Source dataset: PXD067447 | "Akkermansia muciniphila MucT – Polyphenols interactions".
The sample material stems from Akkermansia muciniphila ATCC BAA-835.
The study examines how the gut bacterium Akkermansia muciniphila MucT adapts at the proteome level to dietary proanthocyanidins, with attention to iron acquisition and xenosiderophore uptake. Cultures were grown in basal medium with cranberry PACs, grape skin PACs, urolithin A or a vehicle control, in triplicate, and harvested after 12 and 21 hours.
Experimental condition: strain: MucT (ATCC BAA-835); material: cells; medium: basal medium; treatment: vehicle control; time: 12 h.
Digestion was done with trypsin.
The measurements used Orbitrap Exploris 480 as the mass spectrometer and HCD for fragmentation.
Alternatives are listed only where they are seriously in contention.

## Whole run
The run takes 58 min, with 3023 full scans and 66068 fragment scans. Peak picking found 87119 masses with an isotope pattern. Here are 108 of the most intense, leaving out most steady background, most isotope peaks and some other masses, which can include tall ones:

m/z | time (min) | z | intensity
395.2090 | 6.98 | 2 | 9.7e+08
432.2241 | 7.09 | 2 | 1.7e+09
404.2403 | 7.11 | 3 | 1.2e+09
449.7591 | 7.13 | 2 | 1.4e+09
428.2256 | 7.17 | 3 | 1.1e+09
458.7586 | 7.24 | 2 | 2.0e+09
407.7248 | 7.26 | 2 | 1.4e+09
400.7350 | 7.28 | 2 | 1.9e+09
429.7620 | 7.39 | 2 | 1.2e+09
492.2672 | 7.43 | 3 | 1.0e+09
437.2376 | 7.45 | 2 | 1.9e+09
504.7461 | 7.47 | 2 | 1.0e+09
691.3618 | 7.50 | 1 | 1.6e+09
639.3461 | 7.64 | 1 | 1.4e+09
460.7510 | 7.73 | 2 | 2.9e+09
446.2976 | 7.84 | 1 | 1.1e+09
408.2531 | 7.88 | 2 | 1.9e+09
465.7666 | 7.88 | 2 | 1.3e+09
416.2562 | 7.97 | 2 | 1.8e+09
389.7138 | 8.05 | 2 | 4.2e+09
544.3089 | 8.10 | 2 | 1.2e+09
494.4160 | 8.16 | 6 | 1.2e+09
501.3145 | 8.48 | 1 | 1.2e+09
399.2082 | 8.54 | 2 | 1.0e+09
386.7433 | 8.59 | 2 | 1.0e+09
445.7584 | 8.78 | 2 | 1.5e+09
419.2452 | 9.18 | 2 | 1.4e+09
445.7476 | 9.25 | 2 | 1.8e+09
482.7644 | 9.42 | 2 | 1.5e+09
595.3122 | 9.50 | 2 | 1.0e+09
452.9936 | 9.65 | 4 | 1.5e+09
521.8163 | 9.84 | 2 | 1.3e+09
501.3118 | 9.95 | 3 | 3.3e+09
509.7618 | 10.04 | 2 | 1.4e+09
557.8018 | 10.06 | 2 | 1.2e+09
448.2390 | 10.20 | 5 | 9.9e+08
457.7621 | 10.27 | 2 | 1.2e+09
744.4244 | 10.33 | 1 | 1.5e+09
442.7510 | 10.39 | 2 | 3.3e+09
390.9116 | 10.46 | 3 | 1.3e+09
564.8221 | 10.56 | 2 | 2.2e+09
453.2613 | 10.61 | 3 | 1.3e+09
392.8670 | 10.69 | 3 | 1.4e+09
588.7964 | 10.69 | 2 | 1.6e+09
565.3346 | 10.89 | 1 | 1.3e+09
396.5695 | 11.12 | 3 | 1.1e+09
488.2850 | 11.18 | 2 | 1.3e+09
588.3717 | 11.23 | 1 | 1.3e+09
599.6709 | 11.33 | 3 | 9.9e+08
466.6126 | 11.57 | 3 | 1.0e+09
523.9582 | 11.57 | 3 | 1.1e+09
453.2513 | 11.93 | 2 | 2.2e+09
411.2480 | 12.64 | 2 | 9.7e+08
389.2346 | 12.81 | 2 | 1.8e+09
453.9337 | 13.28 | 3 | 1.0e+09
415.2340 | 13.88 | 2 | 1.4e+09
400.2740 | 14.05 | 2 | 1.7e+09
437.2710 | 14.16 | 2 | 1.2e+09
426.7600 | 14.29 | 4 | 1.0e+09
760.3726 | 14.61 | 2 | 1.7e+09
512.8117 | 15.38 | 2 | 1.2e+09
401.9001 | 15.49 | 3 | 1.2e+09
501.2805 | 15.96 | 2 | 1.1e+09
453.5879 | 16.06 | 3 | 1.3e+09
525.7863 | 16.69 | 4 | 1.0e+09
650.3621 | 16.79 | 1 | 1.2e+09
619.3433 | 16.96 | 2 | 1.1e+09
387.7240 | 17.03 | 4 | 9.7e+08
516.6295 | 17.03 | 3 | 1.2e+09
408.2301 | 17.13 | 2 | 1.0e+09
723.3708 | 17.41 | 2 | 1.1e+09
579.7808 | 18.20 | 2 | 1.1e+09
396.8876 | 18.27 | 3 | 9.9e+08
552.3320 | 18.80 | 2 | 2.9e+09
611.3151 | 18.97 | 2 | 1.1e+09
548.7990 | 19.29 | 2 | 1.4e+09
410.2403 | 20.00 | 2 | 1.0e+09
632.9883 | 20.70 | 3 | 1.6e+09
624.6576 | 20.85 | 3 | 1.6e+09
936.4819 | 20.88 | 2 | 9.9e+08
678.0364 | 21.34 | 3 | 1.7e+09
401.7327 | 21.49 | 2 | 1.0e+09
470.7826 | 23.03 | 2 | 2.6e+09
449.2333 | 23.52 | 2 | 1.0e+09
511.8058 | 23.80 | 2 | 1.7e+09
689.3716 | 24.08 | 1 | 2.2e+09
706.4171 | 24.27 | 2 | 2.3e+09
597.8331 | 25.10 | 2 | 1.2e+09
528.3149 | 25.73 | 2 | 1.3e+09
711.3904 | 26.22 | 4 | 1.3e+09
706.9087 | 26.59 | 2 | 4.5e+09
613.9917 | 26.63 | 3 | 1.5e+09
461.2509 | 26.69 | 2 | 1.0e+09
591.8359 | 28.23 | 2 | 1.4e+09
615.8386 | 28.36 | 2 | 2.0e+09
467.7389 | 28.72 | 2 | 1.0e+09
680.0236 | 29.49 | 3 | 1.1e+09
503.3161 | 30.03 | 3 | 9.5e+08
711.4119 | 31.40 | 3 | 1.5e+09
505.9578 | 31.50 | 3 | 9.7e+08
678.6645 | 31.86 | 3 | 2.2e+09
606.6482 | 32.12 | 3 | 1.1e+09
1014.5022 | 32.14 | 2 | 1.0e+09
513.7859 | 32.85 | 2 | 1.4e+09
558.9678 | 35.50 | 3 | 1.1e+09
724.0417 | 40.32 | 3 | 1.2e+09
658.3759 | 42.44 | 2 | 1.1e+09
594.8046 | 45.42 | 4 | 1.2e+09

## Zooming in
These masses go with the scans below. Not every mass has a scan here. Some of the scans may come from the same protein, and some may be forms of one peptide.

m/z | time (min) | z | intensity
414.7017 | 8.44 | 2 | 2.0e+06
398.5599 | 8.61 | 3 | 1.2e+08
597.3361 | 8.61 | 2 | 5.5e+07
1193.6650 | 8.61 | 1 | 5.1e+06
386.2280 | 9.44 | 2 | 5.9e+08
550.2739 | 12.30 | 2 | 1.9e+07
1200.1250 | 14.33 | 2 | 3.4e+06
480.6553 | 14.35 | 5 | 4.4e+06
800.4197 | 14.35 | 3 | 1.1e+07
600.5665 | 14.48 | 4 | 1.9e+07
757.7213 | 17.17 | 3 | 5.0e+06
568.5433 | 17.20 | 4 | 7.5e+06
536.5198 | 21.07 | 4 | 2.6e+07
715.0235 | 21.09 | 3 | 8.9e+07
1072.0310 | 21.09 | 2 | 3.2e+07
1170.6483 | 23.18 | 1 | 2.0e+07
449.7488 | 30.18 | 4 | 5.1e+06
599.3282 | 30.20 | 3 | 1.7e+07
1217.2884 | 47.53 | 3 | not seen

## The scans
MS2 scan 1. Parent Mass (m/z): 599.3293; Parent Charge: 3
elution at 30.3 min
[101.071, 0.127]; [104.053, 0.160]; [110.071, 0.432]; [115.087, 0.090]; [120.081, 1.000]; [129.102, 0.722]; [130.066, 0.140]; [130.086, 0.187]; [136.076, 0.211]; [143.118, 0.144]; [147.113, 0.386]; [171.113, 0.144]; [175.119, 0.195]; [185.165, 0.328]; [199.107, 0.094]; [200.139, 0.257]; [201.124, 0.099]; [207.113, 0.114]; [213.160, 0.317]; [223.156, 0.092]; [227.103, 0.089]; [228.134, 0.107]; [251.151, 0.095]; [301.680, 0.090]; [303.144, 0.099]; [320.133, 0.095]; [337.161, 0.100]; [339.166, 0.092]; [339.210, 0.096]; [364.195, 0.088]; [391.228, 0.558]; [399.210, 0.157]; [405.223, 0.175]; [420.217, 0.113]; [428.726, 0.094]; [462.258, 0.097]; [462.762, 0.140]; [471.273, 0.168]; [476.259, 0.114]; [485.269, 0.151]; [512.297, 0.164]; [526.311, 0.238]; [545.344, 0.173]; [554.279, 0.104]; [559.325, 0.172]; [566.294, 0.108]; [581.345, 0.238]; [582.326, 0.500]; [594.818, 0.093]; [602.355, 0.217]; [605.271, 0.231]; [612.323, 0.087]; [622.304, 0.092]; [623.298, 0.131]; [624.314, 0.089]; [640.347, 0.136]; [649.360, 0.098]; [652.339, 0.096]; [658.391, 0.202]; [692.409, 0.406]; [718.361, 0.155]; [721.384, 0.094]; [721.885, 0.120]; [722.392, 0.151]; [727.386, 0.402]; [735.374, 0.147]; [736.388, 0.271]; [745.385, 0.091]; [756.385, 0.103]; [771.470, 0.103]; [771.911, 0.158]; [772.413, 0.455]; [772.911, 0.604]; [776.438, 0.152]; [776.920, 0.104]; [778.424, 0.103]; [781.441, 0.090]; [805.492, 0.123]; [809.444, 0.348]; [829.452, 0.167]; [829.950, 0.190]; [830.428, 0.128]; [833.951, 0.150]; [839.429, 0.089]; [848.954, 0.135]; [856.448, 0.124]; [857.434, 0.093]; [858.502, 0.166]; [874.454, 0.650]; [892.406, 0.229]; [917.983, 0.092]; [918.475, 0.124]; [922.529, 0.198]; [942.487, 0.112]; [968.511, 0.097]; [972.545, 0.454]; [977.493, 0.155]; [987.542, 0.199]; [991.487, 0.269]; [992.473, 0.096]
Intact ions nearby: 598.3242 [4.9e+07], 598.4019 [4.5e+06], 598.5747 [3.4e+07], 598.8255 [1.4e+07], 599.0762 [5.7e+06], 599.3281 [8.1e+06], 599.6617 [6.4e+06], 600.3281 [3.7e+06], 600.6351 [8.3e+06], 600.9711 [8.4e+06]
Proposed peptide: AALRNPWIFSQLHSR, almost certain, 99%
From: tRNA-dihydrouridine synthase (Amuc_1645, B2UM21)
Assigned peaks: 101.071 (immonium Q), 110.071 (immonium H), 115.087 (a2), 120.081 (immonium F), 175.119 (y1), 364.195 (y6²⁺), 399.210 (y3), 405.223 (b7²⁺), 428.726 (y7-H2O²⁺), 485.269 (y8-H2O²⁺), 512.297 (y4), 526.311 (b5), 640.347 (y5), 727.386 (y6), 809.444 (b7), 856.448 (y7-H2O), 857.434 (y7-NH3), 874.454 (y7), 922.529 (b8), 987.542 (y8)

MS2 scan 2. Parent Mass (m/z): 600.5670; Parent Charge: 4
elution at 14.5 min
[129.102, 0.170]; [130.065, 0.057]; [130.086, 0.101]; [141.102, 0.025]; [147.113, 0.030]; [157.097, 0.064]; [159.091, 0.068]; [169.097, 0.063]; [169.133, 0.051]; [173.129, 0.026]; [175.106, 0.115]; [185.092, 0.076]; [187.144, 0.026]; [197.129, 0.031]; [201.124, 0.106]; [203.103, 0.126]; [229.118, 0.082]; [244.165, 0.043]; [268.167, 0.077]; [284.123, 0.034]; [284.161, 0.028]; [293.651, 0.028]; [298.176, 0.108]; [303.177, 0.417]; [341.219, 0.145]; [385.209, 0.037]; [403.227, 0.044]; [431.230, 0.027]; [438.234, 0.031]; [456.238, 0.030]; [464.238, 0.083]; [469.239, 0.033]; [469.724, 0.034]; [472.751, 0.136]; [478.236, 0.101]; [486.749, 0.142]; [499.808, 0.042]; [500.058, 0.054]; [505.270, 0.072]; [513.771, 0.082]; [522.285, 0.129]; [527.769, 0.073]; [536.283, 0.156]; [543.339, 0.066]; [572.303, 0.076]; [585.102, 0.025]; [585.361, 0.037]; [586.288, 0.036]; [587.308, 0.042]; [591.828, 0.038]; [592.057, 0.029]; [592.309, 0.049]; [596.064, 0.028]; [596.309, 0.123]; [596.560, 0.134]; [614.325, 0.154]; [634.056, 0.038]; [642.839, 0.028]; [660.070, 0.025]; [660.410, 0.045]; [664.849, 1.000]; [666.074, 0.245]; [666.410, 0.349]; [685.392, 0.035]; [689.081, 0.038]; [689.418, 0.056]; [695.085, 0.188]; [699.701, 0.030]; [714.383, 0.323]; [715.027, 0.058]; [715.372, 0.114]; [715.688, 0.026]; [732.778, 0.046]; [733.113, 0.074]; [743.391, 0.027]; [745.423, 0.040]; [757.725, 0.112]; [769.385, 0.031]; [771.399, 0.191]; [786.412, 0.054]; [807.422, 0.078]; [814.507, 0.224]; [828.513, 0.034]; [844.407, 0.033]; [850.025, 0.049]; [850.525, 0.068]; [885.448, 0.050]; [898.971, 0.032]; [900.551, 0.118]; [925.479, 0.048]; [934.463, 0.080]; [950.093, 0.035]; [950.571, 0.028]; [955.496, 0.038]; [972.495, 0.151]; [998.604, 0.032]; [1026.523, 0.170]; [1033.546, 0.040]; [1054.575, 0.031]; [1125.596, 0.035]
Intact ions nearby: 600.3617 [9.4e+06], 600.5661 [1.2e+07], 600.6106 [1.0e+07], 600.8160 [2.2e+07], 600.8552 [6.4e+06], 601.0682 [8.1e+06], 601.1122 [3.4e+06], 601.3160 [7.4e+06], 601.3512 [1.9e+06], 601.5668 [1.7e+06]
Proposed peptide: KKDKDGNWVTSVRPTTPADQR, highly likely, 90%
From: Lipoprotein (Amuc_0700, B2UQ02)
Assigned peaks: 129.102 (b2²⁺), 159.091 (immonium W), 284.123 (internal PAD), 293.651 (y5²⁺), 303.177 (y2), 478.236 (b8-NH3²⁺), 486.749 (b8²⁺), 527.769 (b9-NH3²⁺), 536.283 (b9²⁺), 586.288 (y5), 596.064 (prec-H2O⁴⁺), 596.309 (prec-NH3⁴⁺), 596.560 (prec-NH3⁴⁺ iso1), 614.325 (y11²⁺), 664.849 (y12²⁺), 699.701 (b19³⁺), 714.383 (y13²⁺), 715.027 (y19³⁺), 757.725 (y20³⁺), 769.385 (b7-NH3), 786.412 (b7), 807.422 (y14²⁺), 885.448 (y8), 898.971 (b16-NH3²⁺), 972.495 (b8)

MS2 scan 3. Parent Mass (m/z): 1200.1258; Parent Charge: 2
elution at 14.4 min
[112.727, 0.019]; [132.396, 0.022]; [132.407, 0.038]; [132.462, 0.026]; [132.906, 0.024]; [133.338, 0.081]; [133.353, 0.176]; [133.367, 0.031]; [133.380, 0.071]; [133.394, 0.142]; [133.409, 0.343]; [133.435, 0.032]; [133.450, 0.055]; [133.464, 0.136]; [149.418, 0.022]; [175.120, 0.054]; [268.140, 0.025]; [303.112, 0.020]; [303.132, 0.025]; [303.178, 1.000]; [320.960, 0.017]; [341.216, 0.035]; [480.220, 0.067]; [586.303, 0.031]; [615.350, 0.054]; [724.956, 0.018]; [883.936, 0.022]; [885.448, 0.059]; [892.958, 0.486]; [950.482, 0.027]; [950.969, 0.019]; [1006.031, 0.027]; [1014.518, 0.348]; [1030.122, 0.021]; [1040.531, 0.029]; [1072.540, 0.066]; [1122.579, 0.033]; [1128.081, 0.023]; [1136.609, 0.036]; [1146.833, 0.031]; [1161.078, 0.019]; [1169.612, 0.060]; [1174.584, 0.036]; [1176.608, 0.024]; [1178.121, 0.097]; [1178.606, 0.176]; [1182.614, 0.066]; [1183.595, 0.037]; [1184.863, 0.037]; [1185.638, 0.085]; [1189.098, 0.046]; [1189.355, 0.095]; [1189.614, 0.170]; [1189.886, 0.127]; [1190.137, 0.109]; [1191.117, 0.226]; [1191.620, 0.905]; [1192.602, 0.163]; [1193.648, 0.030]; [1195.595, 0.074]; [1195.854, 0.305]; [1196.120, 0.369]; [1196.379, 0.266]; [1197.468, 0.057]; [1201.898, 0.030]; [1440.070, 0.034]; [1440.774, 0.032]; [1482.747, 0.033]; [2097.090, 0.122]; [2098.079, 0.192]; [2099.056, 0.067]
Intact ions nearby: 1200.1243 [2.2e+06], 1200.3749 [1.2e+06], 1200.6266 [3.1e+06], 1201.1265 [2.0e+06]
Proposed peptide: KKDKDGNWVTSVRPTTPADQR, highly likely, 90%
From: Lipoprotein (Amuc_0700, B2UQ02)
Assigned peaks: 175.120 (y1), 303.178 (y2), 586.303 (y5), 615.350 (b5), 883.936 (y16-H2O²⁺), 885.448 (y8), 892.958 (y16²⁺), 950.482 (y17²⁺), 1014.518 (y18²⁺), 1040.531 (b19-NH3²⁺), 1191.117 (prec-H2O²⁺), 1191.620 (prec-NH3²⁺), 2097.090 (b19), 2098.079 (b19 iso1)

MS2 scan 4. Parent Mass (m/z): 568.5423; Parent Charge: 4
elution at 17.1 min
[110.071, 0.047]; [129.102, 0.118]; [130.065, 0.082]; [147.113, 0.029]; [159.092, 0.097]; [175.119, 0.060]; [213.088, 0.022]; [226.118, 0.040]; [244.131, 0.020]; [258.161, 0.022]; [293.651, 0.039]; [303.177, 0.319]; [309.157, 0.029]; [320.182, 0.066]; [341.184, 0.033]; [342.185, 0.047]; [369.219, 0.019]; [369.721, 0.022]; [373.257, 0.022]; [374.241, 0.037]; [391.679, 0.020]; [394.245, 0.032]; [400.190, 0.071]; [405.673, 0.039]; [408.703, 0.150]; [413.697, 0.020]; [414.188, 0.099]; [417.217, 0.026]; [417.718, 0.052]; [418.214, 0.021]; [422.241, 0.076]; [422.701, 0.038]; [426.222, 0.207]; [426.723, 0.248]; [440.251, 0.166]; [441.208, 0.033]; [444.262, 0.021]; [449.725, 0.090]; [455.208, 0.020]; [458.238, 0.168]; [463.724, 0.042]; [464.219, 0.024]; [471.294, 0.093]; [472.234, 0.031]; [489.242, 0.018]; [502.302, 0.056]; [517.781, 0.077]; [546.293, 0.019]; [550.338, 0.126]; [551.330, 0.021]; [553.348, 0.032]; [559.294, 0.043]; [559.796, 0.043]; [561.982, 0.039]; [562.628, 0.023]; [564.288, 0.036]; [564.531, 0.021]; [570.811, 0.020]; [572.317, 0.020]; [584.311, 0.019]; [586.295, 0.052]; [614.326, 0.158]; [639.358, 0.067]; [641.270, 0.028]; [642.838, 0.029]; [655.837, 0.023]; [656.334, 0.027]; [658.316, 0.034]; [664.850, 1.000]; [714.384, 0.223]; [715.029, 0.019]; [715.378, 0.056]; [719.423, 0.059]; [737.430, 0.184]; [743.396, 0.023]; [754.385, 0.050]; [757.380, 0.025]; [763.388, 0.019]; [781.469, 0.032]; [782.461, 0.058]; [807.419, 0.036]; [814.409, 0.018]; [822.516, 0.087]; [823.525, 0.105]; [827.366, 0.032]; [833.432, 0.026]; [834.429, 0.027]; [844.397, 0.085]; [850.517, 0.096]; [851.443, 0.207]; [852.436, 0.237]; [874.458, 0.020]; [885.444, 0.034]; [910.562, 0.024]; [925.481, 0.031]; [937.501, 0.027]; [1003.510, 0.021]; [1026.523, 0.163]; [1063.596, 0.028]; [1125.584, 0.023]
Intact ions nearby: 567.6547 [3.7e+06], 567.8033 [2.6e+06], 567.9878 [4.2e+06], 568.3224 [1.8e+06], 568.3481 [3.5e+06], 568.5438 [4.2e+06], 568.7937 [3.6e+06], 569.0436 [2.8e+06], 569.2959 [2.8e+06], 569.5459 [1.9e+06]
Relative to scan 3, this peptide measures about 128.10 Da lighter. Shared peaks include scan 3's y1, y2, y5 and y8.
Proposed peptide: KDKDGNWVTSVRPTTPADQR, almost certain, 99%
From: Lipoprotein (Amuc_0700, B2UQ02)
Assigned peaks: 159.092 (immonium W), 175.119 (y1), 226.118 (b2-H2O), 244.131 (b2), 293.651 (y5²⁺), 303.177 (y2), 400.190 (y3-H2O), 413.697 (b7-H2O²⁺), 414.188 (b7-NH3²⁺), 422.701 (b7²⁺), 463.724 (b8-NH3²⁺), 472.234 (b8²⁺), 489.242 (y4), 562.628 (b15³⁺), 564.288 (prec-NH3⁴⁺), 570.811 (y10²⁺), 586.295 (y5), 614.326 (y11²⁺), 656.334 (y12-NH3²⁺), 658.316 (b6), 664.850 (y12²⁺), 714.384 (y13²⁺), 715.029 (y19³⁺), 807.419 (y14²⁺), 827.366 (b7-NH3), 834.429 (b15-H2O²⁺), 844.397 (b7), 885.444 (y8)

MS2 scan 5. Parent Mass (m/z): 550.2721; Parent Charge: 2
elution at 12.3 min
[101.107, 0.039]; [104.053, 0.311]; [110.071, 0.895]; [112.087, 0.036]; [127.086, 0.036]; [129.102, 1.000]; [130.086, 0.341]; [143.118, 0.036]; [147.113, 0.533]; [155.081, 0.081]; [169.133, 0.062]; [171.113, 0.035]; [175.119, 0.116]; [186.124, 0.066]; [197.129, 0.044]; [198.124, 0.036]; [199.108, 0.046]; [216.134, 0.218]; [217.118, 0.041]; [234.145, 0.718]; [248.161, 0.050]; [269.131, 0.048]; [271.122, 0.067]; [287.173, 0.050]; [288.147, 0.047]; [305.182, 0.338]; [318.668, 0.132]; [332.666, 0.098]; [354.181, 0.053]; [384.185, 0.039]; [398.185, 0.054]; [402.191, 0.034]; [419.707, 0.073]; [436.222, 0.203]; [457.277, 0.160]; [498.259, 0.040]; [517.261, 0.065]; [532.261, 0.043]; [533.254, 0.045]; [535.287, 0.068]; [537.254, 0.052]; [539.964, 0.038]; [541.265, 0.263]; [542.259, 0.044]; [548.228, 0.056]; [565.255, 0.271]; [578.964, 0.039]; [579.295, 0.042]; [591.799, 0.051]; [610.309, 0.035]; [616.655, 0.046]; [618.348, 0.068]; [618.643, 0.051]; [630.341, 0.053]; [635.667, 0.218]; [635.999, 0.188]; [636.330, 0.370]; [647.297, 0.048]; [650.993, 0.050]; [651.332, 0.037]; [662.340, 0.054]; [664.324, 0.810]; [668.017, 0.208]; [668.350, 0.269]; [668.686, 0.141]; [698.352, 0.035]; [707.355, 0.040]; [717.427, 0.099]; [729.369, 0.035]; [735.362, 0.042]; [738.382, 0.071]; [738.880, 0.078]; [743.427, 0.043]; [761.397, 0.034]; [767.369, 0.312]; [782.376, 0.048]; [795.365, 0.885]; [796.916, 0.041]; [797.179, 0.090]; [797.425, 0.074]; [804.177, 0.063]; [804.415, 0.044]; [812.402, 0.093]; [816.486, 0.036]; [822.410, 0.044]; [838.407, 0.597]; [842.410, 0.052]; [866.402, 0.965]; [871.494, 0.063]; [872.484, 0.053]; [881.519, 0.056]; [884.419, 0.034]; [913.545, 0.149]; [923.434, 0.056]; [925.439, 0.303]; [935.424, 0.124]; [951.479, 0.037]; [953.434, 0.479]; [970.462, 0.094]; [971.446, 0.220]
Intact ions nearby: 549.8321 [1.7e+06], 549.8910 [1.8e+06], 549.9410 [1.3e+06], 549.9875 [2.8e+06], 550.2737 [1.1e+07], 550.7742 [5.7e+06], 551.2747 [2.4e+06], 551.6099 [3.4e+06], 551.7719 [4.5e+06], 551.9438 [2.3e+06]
Proposed peptide: MRNYVMASK, almost certain, 99%
From: Lipoprotein (Amuc_0700, B2UQ02)
Assigned peaks: 101.107 (immonium K), 104.053 (immonium M), 112.087 (immonium R-NH3), 129.102 (y1-H2O), 130.086 (y1-NH3), 147.113 (y1), 216.134 (y2-H2O), 217.118 (y2-NH3), 234.145 (y2), 271.122 (b2-NH3), 287.173 (y3-H2O), 288.147 (b2), 305.182 (y3), 332.666 (b5²⁺), 384.185 (b3-H2O), 398.185 (b6²⁺), 402.191 (b3), 436.222 (y4), 535.287 (y5), 541.265 (prec-H2O²⁺), 548.228 (b4-NH3), 565.255 (b4), 636.330 (a5), 647.297 (b5-NH3), 664.324 (b5), 698.352 (y6), 767.369 (a6), 795.365 (b6), 812.402 (y7), 838.407 (a7), 866.402 (b7), 925.439 (a8), 935.424 (b8-H2O), 951.479 (y8-NH3), 953.434 (b8)

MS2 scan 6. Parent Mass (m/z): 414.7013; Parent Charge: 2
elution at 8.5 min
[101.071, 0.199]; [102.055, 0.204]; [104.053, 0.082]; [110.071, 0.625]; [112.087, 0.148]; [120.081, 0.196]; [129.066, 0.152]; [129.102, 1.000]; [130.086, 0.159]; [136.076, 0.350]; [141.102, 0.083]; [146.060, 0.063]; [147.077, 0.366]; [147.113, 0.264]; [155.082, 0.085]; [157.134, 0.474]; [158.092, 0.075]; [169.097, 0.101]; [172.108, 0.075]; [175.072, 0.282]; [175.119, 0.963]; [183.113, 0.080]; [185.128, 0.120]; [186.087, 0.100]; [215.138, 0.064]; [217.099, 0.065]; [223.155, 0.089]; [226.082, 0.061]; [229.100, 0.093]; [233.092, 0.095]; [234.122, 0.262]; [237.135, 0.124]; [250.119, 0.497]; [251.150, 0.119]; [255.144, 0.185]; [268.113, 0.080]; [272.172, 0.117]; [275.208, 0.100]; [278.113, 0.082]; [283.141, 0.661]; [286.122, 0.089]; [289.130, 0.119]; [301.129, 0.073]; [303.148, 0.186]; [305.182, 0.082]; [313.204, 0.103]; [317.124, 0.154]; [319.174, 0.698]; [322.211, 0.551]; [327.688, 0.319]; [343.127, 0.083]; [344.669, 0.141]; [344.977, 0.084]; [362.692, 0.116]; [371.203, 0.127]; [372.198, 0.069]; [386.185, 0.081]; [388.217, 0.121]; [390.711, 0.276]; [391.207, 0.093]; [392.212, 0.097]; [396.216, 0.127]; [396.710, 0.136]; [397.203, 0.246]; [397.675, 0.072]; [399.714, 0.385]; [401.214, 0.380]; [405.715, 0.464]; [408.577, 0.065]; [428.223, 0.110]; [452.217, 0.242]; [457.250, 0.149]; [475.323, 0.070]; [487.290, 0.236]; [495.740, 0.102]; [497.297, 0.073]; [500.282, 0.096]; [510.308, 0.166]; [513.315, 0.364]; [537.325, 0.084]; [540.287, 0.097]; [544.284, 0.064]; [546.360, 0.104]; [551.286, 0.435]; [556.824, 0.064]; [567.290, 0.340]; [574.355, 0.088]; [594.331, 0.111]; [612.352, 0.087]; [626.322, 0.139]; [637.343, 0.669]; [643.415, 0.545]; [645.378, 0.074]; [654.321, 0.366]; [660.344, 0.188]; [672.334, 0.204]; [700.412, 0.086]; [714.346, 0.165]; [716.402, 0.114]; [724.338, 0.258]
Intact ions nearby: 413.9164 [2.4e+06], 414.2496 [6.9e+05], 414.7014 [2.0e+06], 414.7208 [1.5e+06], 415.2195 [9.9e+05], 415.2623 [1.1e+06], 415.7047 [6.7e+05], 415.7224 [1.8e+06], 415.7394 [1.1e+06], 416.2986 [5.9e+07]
Proposed peptide: NYVM[Oxidation]ASK, highly likely, 90%
From: Lipoprotein (Amuc_0700, B2UQ02)
Assigned peaks: 104.053 (immonium M), 129.102 (y1-H2O), 130.086 (y1-NH3), 136.076 (immonium Y), 147.113 (y1), 250.119 (a2), 278.113 (b2), 305.182 (y3), 388.217 (y4-CH4SO), 452.217 (y4), 487.290 (y5-CH4SO), 551.286 (y5), 714.346 (y6)

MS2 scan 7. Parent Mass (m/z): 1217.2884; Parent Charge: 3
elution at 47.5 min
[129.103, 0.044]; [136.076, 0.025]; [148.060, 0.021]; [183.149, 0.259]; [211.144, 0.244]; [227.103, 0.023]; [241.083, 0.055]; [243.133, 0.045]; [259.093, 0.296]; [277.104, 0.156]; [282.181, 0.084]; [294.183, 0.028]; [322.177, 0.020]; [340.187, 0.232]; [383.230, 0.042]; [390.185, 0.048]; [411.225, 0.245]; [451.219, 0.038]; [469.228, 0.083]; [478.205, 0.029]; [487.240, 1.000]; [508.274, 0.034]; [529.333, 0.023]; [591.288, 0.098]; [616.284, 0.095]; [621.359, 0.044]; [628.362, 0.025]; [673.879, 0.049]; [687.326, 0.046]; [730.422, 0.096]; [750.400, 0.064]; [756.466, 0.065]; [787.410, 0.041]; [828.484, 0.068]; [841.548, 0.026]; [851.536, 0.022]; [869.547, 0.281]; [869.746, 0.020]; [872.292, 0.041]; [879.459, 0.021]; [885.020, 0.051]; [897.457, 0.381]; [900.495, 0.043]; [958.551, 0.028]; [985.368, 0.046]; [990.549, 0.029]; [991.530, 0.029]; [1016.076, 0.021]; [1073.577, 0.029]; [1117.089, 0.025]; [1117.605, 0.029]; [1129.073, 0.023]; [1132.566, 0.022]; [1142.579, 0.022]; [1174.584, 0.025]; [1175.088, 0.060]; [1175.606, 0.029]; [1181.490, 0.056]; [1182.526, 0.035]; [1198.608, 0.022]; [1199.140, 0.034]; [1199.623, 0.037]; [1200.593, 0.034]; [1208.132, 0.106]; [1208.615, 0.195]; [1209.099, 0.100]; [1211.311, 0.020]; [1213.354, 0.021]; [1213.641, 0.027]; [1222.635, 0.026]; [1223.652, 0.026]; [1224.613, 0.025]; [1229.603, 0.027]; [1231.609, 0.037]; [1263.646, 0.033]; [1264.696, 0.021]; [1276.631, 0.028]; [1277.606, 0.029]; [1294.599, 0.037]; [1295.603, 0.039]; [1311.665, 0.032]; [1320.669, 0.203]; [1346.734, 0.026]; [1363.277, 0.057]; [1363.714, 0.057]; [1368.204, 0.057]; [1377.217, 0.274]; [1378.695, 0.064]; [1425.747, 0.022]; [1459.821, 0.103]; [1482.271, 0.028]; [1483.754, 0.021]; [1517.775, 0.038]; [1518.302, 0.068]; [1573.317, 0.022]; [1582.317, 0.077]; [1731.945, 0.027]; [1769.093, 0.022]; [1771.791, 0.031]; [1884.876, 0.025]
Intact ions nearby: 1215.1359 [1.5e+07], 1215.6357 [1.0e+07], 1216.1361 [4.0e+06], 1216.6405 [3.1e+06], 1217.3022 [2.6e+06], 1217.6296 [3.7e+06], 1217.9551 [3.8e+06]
Proposed peptide: KISSINLIPEHNIPVIFDDSYEDIPLAEPIEE, almost certain, 99%
From: Putative cell division protein ftsQ (ftsQ, D2N2G8)
Assigned peaks: 136.076 (immonium Y), 148.060 (y1), 183.149 (internal IP-CO), 211.144 (internal IP), 227.103 (internal PE), 243.133 (internal IE), 259.093 (y2-H2O), 277.104 (y2), 282.181 (internal PLA), 322.177 (internal IPE-H2O), 340.187 (internal IPE), 390.185 (y3), 411.225 (internal PLAE), 469.228 (y4-H2O), 478.205 (internal PEHN), 487.240 (y4), 508.274 (internal PLAEP), 529.333 (b5), 591.288 (internal PEHNI), 616.284 (y5), 621.359 (internal PLAEPI), 673.879 (b12²⁺), 687.326 (y6), 730.422 (b13²⁺), 756.466 (b7), 828.484 (b15²⁺), 841.548 (a8), 851.536 (b8-H2O), 869.547 (b8), 879.459 (y8-H2O), 885.020 (b16²⁺), 897.457 (y8), 958.551 (b17²⁺), 1016.076 (b18²⁺), 1073.577 (b19²⁺), 1117.089 (b20²⁺), 1198.608 (b21²⁺), 1311.665 (b23-H2O²⁺), 1320.669 (b23²⁺), 1346.734 (b12), 1368.204 (b24-H2O²⁺), 1377.217 (b24²⁺), 1425.747 (b25²⁺), 1459.821 (b13), 1482.271 (b26²⁺), 1517.775 (b27²⁺), 1573.317 (b28-H2O²⁺), 1582.317 (b28²⁺)

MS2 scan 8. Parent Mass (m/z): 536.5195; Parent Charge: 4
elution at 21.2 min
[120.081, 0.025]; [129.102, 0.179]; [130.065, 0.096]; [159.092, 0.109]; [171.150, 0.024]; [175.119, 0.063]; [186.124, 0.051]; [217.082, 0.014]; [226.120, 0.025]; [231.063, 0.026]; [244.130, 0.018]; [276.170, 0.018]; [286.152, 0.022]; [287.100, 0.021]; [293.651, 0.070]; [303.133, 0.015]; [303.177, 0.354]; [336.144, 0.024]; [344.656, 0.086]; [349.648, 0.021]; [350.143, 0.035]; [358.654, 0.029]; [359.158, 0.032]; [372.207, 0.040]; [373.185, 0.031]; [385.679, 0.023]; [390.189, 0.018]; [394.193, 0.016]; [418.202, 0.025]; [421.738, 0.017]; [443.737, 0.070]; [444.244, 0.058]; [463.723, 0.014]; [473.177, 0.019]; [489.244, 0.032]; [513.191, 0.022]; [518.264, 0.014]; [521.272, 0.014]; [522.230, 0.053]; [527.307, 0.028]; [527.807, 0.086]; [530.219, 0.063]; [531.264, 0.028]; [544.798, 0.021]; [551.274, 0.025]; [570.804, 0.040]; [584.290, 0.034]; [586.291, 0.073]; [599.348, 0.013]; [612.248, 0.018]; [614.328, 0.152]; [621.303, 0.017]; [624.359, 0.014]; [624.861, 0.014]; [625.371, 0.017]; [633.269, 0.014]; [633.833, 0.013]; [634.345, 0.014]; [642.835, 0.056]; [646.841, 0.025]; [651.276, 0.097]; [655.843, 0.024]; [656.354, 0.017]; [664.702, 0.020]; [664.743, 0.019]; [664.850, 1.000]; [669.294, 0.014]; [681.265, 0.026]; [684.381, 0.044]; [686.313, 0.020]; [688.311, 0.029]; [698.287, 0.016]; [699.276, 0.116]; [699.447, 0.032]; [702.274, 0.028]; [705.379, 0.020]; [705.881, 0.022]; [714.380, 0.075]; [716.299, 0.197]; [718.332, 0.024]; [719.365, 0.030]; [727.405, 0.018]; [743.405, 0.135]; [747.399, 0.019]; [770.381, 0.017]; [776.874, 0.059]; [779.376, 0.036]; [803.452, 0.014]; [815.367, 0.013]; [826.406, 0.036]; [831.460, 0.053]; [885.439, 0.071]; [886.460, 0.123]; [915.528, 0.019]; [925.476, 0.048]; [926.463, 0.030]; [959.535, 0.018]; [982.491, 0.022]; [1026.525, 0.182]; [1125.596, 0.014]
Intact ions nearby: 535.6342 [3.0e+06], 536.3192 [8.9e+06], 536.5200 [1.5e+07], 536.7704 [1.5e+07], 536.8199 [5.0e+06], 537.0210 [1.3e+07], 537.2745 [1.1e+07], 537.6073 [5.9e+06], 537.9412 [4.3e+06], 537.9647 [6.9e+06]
Relative to scan 4, this peptide measures about 128.09 Da lighter. The peaks in common include scan 4's y4, y5, y5²⁺, y8, y10²⁺, y11²⁺, y12²⁺ and y13²⁺. Shifted by that mass, divided by the ion's charge: scan 4's b6 to 530.219 (b5 here), b7 to 716.299 (b6 here), b7²⁺ to 358.654 (b6²⁺ here).
Proposed peptide: DKDGNWVTSVRPTTPADQR, almost certain, 99%
From: Lipoprotein (Amuc_0700, B2UQ02)
Assigned peaks: 159.092 (immonium W), 175.119 (y1), 226.120 (b2-H2O), 244.130 (b2), 286.152 (y2-NH3), 287.100 (internal DGN), 293.651 (y5²⁺), 303.177 (y2), 349.648 (b6-H2O²⁺), 350.143 (b6-NH3²⁺), 358.654 (b6²⁺), 359.158 (b3), 418.202 (y3), 473.177 (internal DGNW), 489.244 (y4), 513.191 (b5-NH3), 521.272 (y9²⁺), 530.219 (b5), 570.804 (y10²⁺), 586.291 (y5), 614.328 (y11²⁺), 621.303 (b11-NH3²⁺), 655.843 (y12-H2O²⁺), 664.850 (y12²⁺), 698.287 (b6-H2O), 699.276 (b6-NH3), 705.379 (y13-H2O²⁺), 705.881 (y13-NH3²⁺), 714.380 (y13²⁺), 716.299 (b6), 770.381 (y7-H2O), 779.376 (b14²⁺), 815.367 (b7), 885.439 (y8)
Probably mixed in: RTDILQIGR (2+, m/z 536.32): 373.185 (b3), 599.348 (b5), 699.447 (y6), 727.405 (b6), 915.528 (y8)

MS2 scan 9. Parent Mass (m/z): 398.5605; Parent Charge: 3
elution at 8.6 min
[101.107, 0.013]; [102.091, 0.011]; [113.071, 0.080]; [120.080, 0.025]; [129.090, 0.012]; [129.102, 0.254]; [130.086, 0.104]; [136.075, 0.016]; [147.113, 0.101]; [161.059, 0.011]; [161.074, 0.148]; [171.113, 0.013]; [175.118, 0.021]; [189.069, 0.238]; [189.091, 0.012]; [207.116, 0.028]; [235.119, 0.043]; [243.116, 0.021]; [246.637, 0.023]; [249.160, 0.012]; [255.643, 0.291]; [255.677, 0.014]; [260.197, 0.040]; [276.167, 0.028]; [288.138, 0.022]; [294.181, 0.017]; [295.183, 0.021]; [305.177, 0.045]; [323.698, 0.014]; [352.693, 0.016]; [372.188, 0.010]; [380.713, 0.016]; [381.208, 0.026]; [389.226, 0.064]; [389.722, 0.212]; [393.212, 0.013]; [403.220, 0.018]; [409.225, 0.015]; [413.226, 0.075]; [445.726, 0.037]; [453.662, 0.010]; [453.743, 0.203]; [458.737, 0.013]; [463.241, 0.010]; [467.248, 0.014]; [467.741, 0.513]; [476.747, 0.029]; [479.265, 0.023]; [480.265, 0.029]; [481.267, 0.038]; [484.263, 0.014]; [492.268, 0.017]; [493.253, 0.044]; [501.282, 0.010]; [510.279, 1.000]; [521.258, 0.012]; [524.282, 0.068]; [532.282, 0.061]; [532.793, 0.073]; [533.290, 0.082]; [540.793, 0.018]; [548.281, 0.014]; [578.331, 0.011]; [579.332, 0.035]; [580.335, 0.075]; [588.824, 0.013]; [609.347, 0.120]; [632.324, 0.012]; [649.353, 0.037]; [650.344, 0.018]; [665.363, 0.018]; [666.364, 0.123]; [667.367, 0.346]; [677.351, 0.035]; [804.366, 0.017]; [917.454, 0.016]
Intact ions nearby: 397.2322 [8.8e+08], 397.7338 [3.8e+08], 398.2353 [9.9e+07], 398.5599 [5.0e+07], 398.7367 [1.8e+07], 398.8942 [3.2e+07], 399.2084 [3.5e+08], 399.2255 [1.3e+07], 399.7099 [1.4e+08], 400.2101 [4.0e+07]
Proposed peptide: LYRDRTEIK, almost certain, 99%
From: Lipoprotein (Amuc_0700, B2UQ02)
Assigned peaks: 101.107 (immonium K), 129.102 (y1-H2O), 130.086 (y1-NH3), 136.075 (immonium Y), 147.113 (y1), 249.160 (a2), 260.197 (y2), 323.698 (y5²⁺), 352.693 (b5²⁺), 381.208 (y6²⁺), 403.220 (b6²⁺), 458.737 (b7-H2O²⁺), 467.741 (b7²⁺), 524.282 (b8²⁺), 532.282 (y8-NH3²⁺), 540.793 (y8²⁺), 548.281 (b4), 917.454 (b7-NH3)
Probably mixed in: GMVPHTR (2+, m/z 399.21): 175.118 (y1), 189.069 (b2), 276.167 (y2), 288.138 (b3), 413.226 (y3), 510.279 (y4), 609.347 (y5)

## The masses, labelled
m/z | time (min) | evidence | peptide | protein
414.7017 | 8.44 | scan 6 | NYVM[Oxidation]ASK | Lipoprotein (B2UQ02)
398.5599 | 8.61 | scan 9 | LYRDRTEIK | Lipoprotein (B2UQ02)
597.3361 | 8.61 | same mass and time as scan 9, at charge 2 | LYRDRTEIK | Lipoprotein (B2UQ02)
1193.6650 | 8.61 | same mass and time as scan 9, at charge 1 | LYRDRTEIK | Lipoprotein (B2UQ02)
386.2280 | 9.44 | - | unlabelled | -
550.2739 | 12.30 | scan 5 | MRNYVMASK | Lipoprotein (B2UQ02)
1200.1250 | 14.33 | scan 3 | KKDKDGNWVTSVRPTTPADQR | Lipoprotein (B2UQ02)
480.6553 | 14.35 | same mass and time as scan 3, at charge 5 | KKDKDGNWVTSVRPTTPADQR | Lipoprotein (B2UQ02)
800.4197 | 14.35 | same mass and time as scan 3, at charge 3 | KKDKDGNWVTSVRPTTPADQR | Lipoprotein (B2UQ02)
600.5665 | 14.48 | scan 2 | KKDKDGNWVTSVRPTTPADQR | Lipoprotein (B2UQ02)
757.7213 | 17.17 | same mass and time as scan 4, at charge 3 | KDKDGNWVTSVRPTTPADQR | Lipoprotein (B2UQ02)
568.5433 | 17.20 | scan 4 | KDKDGNWVTSVRPTTPADQR | Lipoprotein (B2UQ02)
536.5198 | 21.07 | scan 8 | DKDGNWVTSVRPTTPADQR | Lipoprotein (B2UQ02)
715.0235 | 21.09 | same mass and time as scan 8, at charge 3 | DKDGNWVTSVRPTTPADQR | Lipoprotein (B2UQ02)
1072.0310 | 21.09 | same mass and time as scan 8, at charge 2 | DKDGNWVTSVRPTTPADQR | Lipoprotein (B2UQ02)
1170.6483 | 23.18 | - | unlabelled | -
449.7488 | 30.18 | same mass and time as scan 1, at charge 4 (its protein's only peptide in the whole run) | AALRNPWIFSQLHSR | tRNA-dihydrouridine synthase (B2UM21) (rests on one peptide)
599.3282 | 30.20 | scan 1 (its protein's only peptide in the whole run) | AALRNPWIFSQLHSR | tRNA-dihydrouridine synthase (B2UM21) (rests on one peptide)
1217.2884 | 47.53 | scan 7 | KISSINLIPEHNIPVIFDDSYEDIPLAEPIEE | ftsQ

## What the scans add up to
- Scans 2, 3, 4, 5, 6, 8 and 9: 6 peptides of Lipoprotein (Amuc_0700, B2UQ02). These scans cover residues 98-136 of its 139 residues.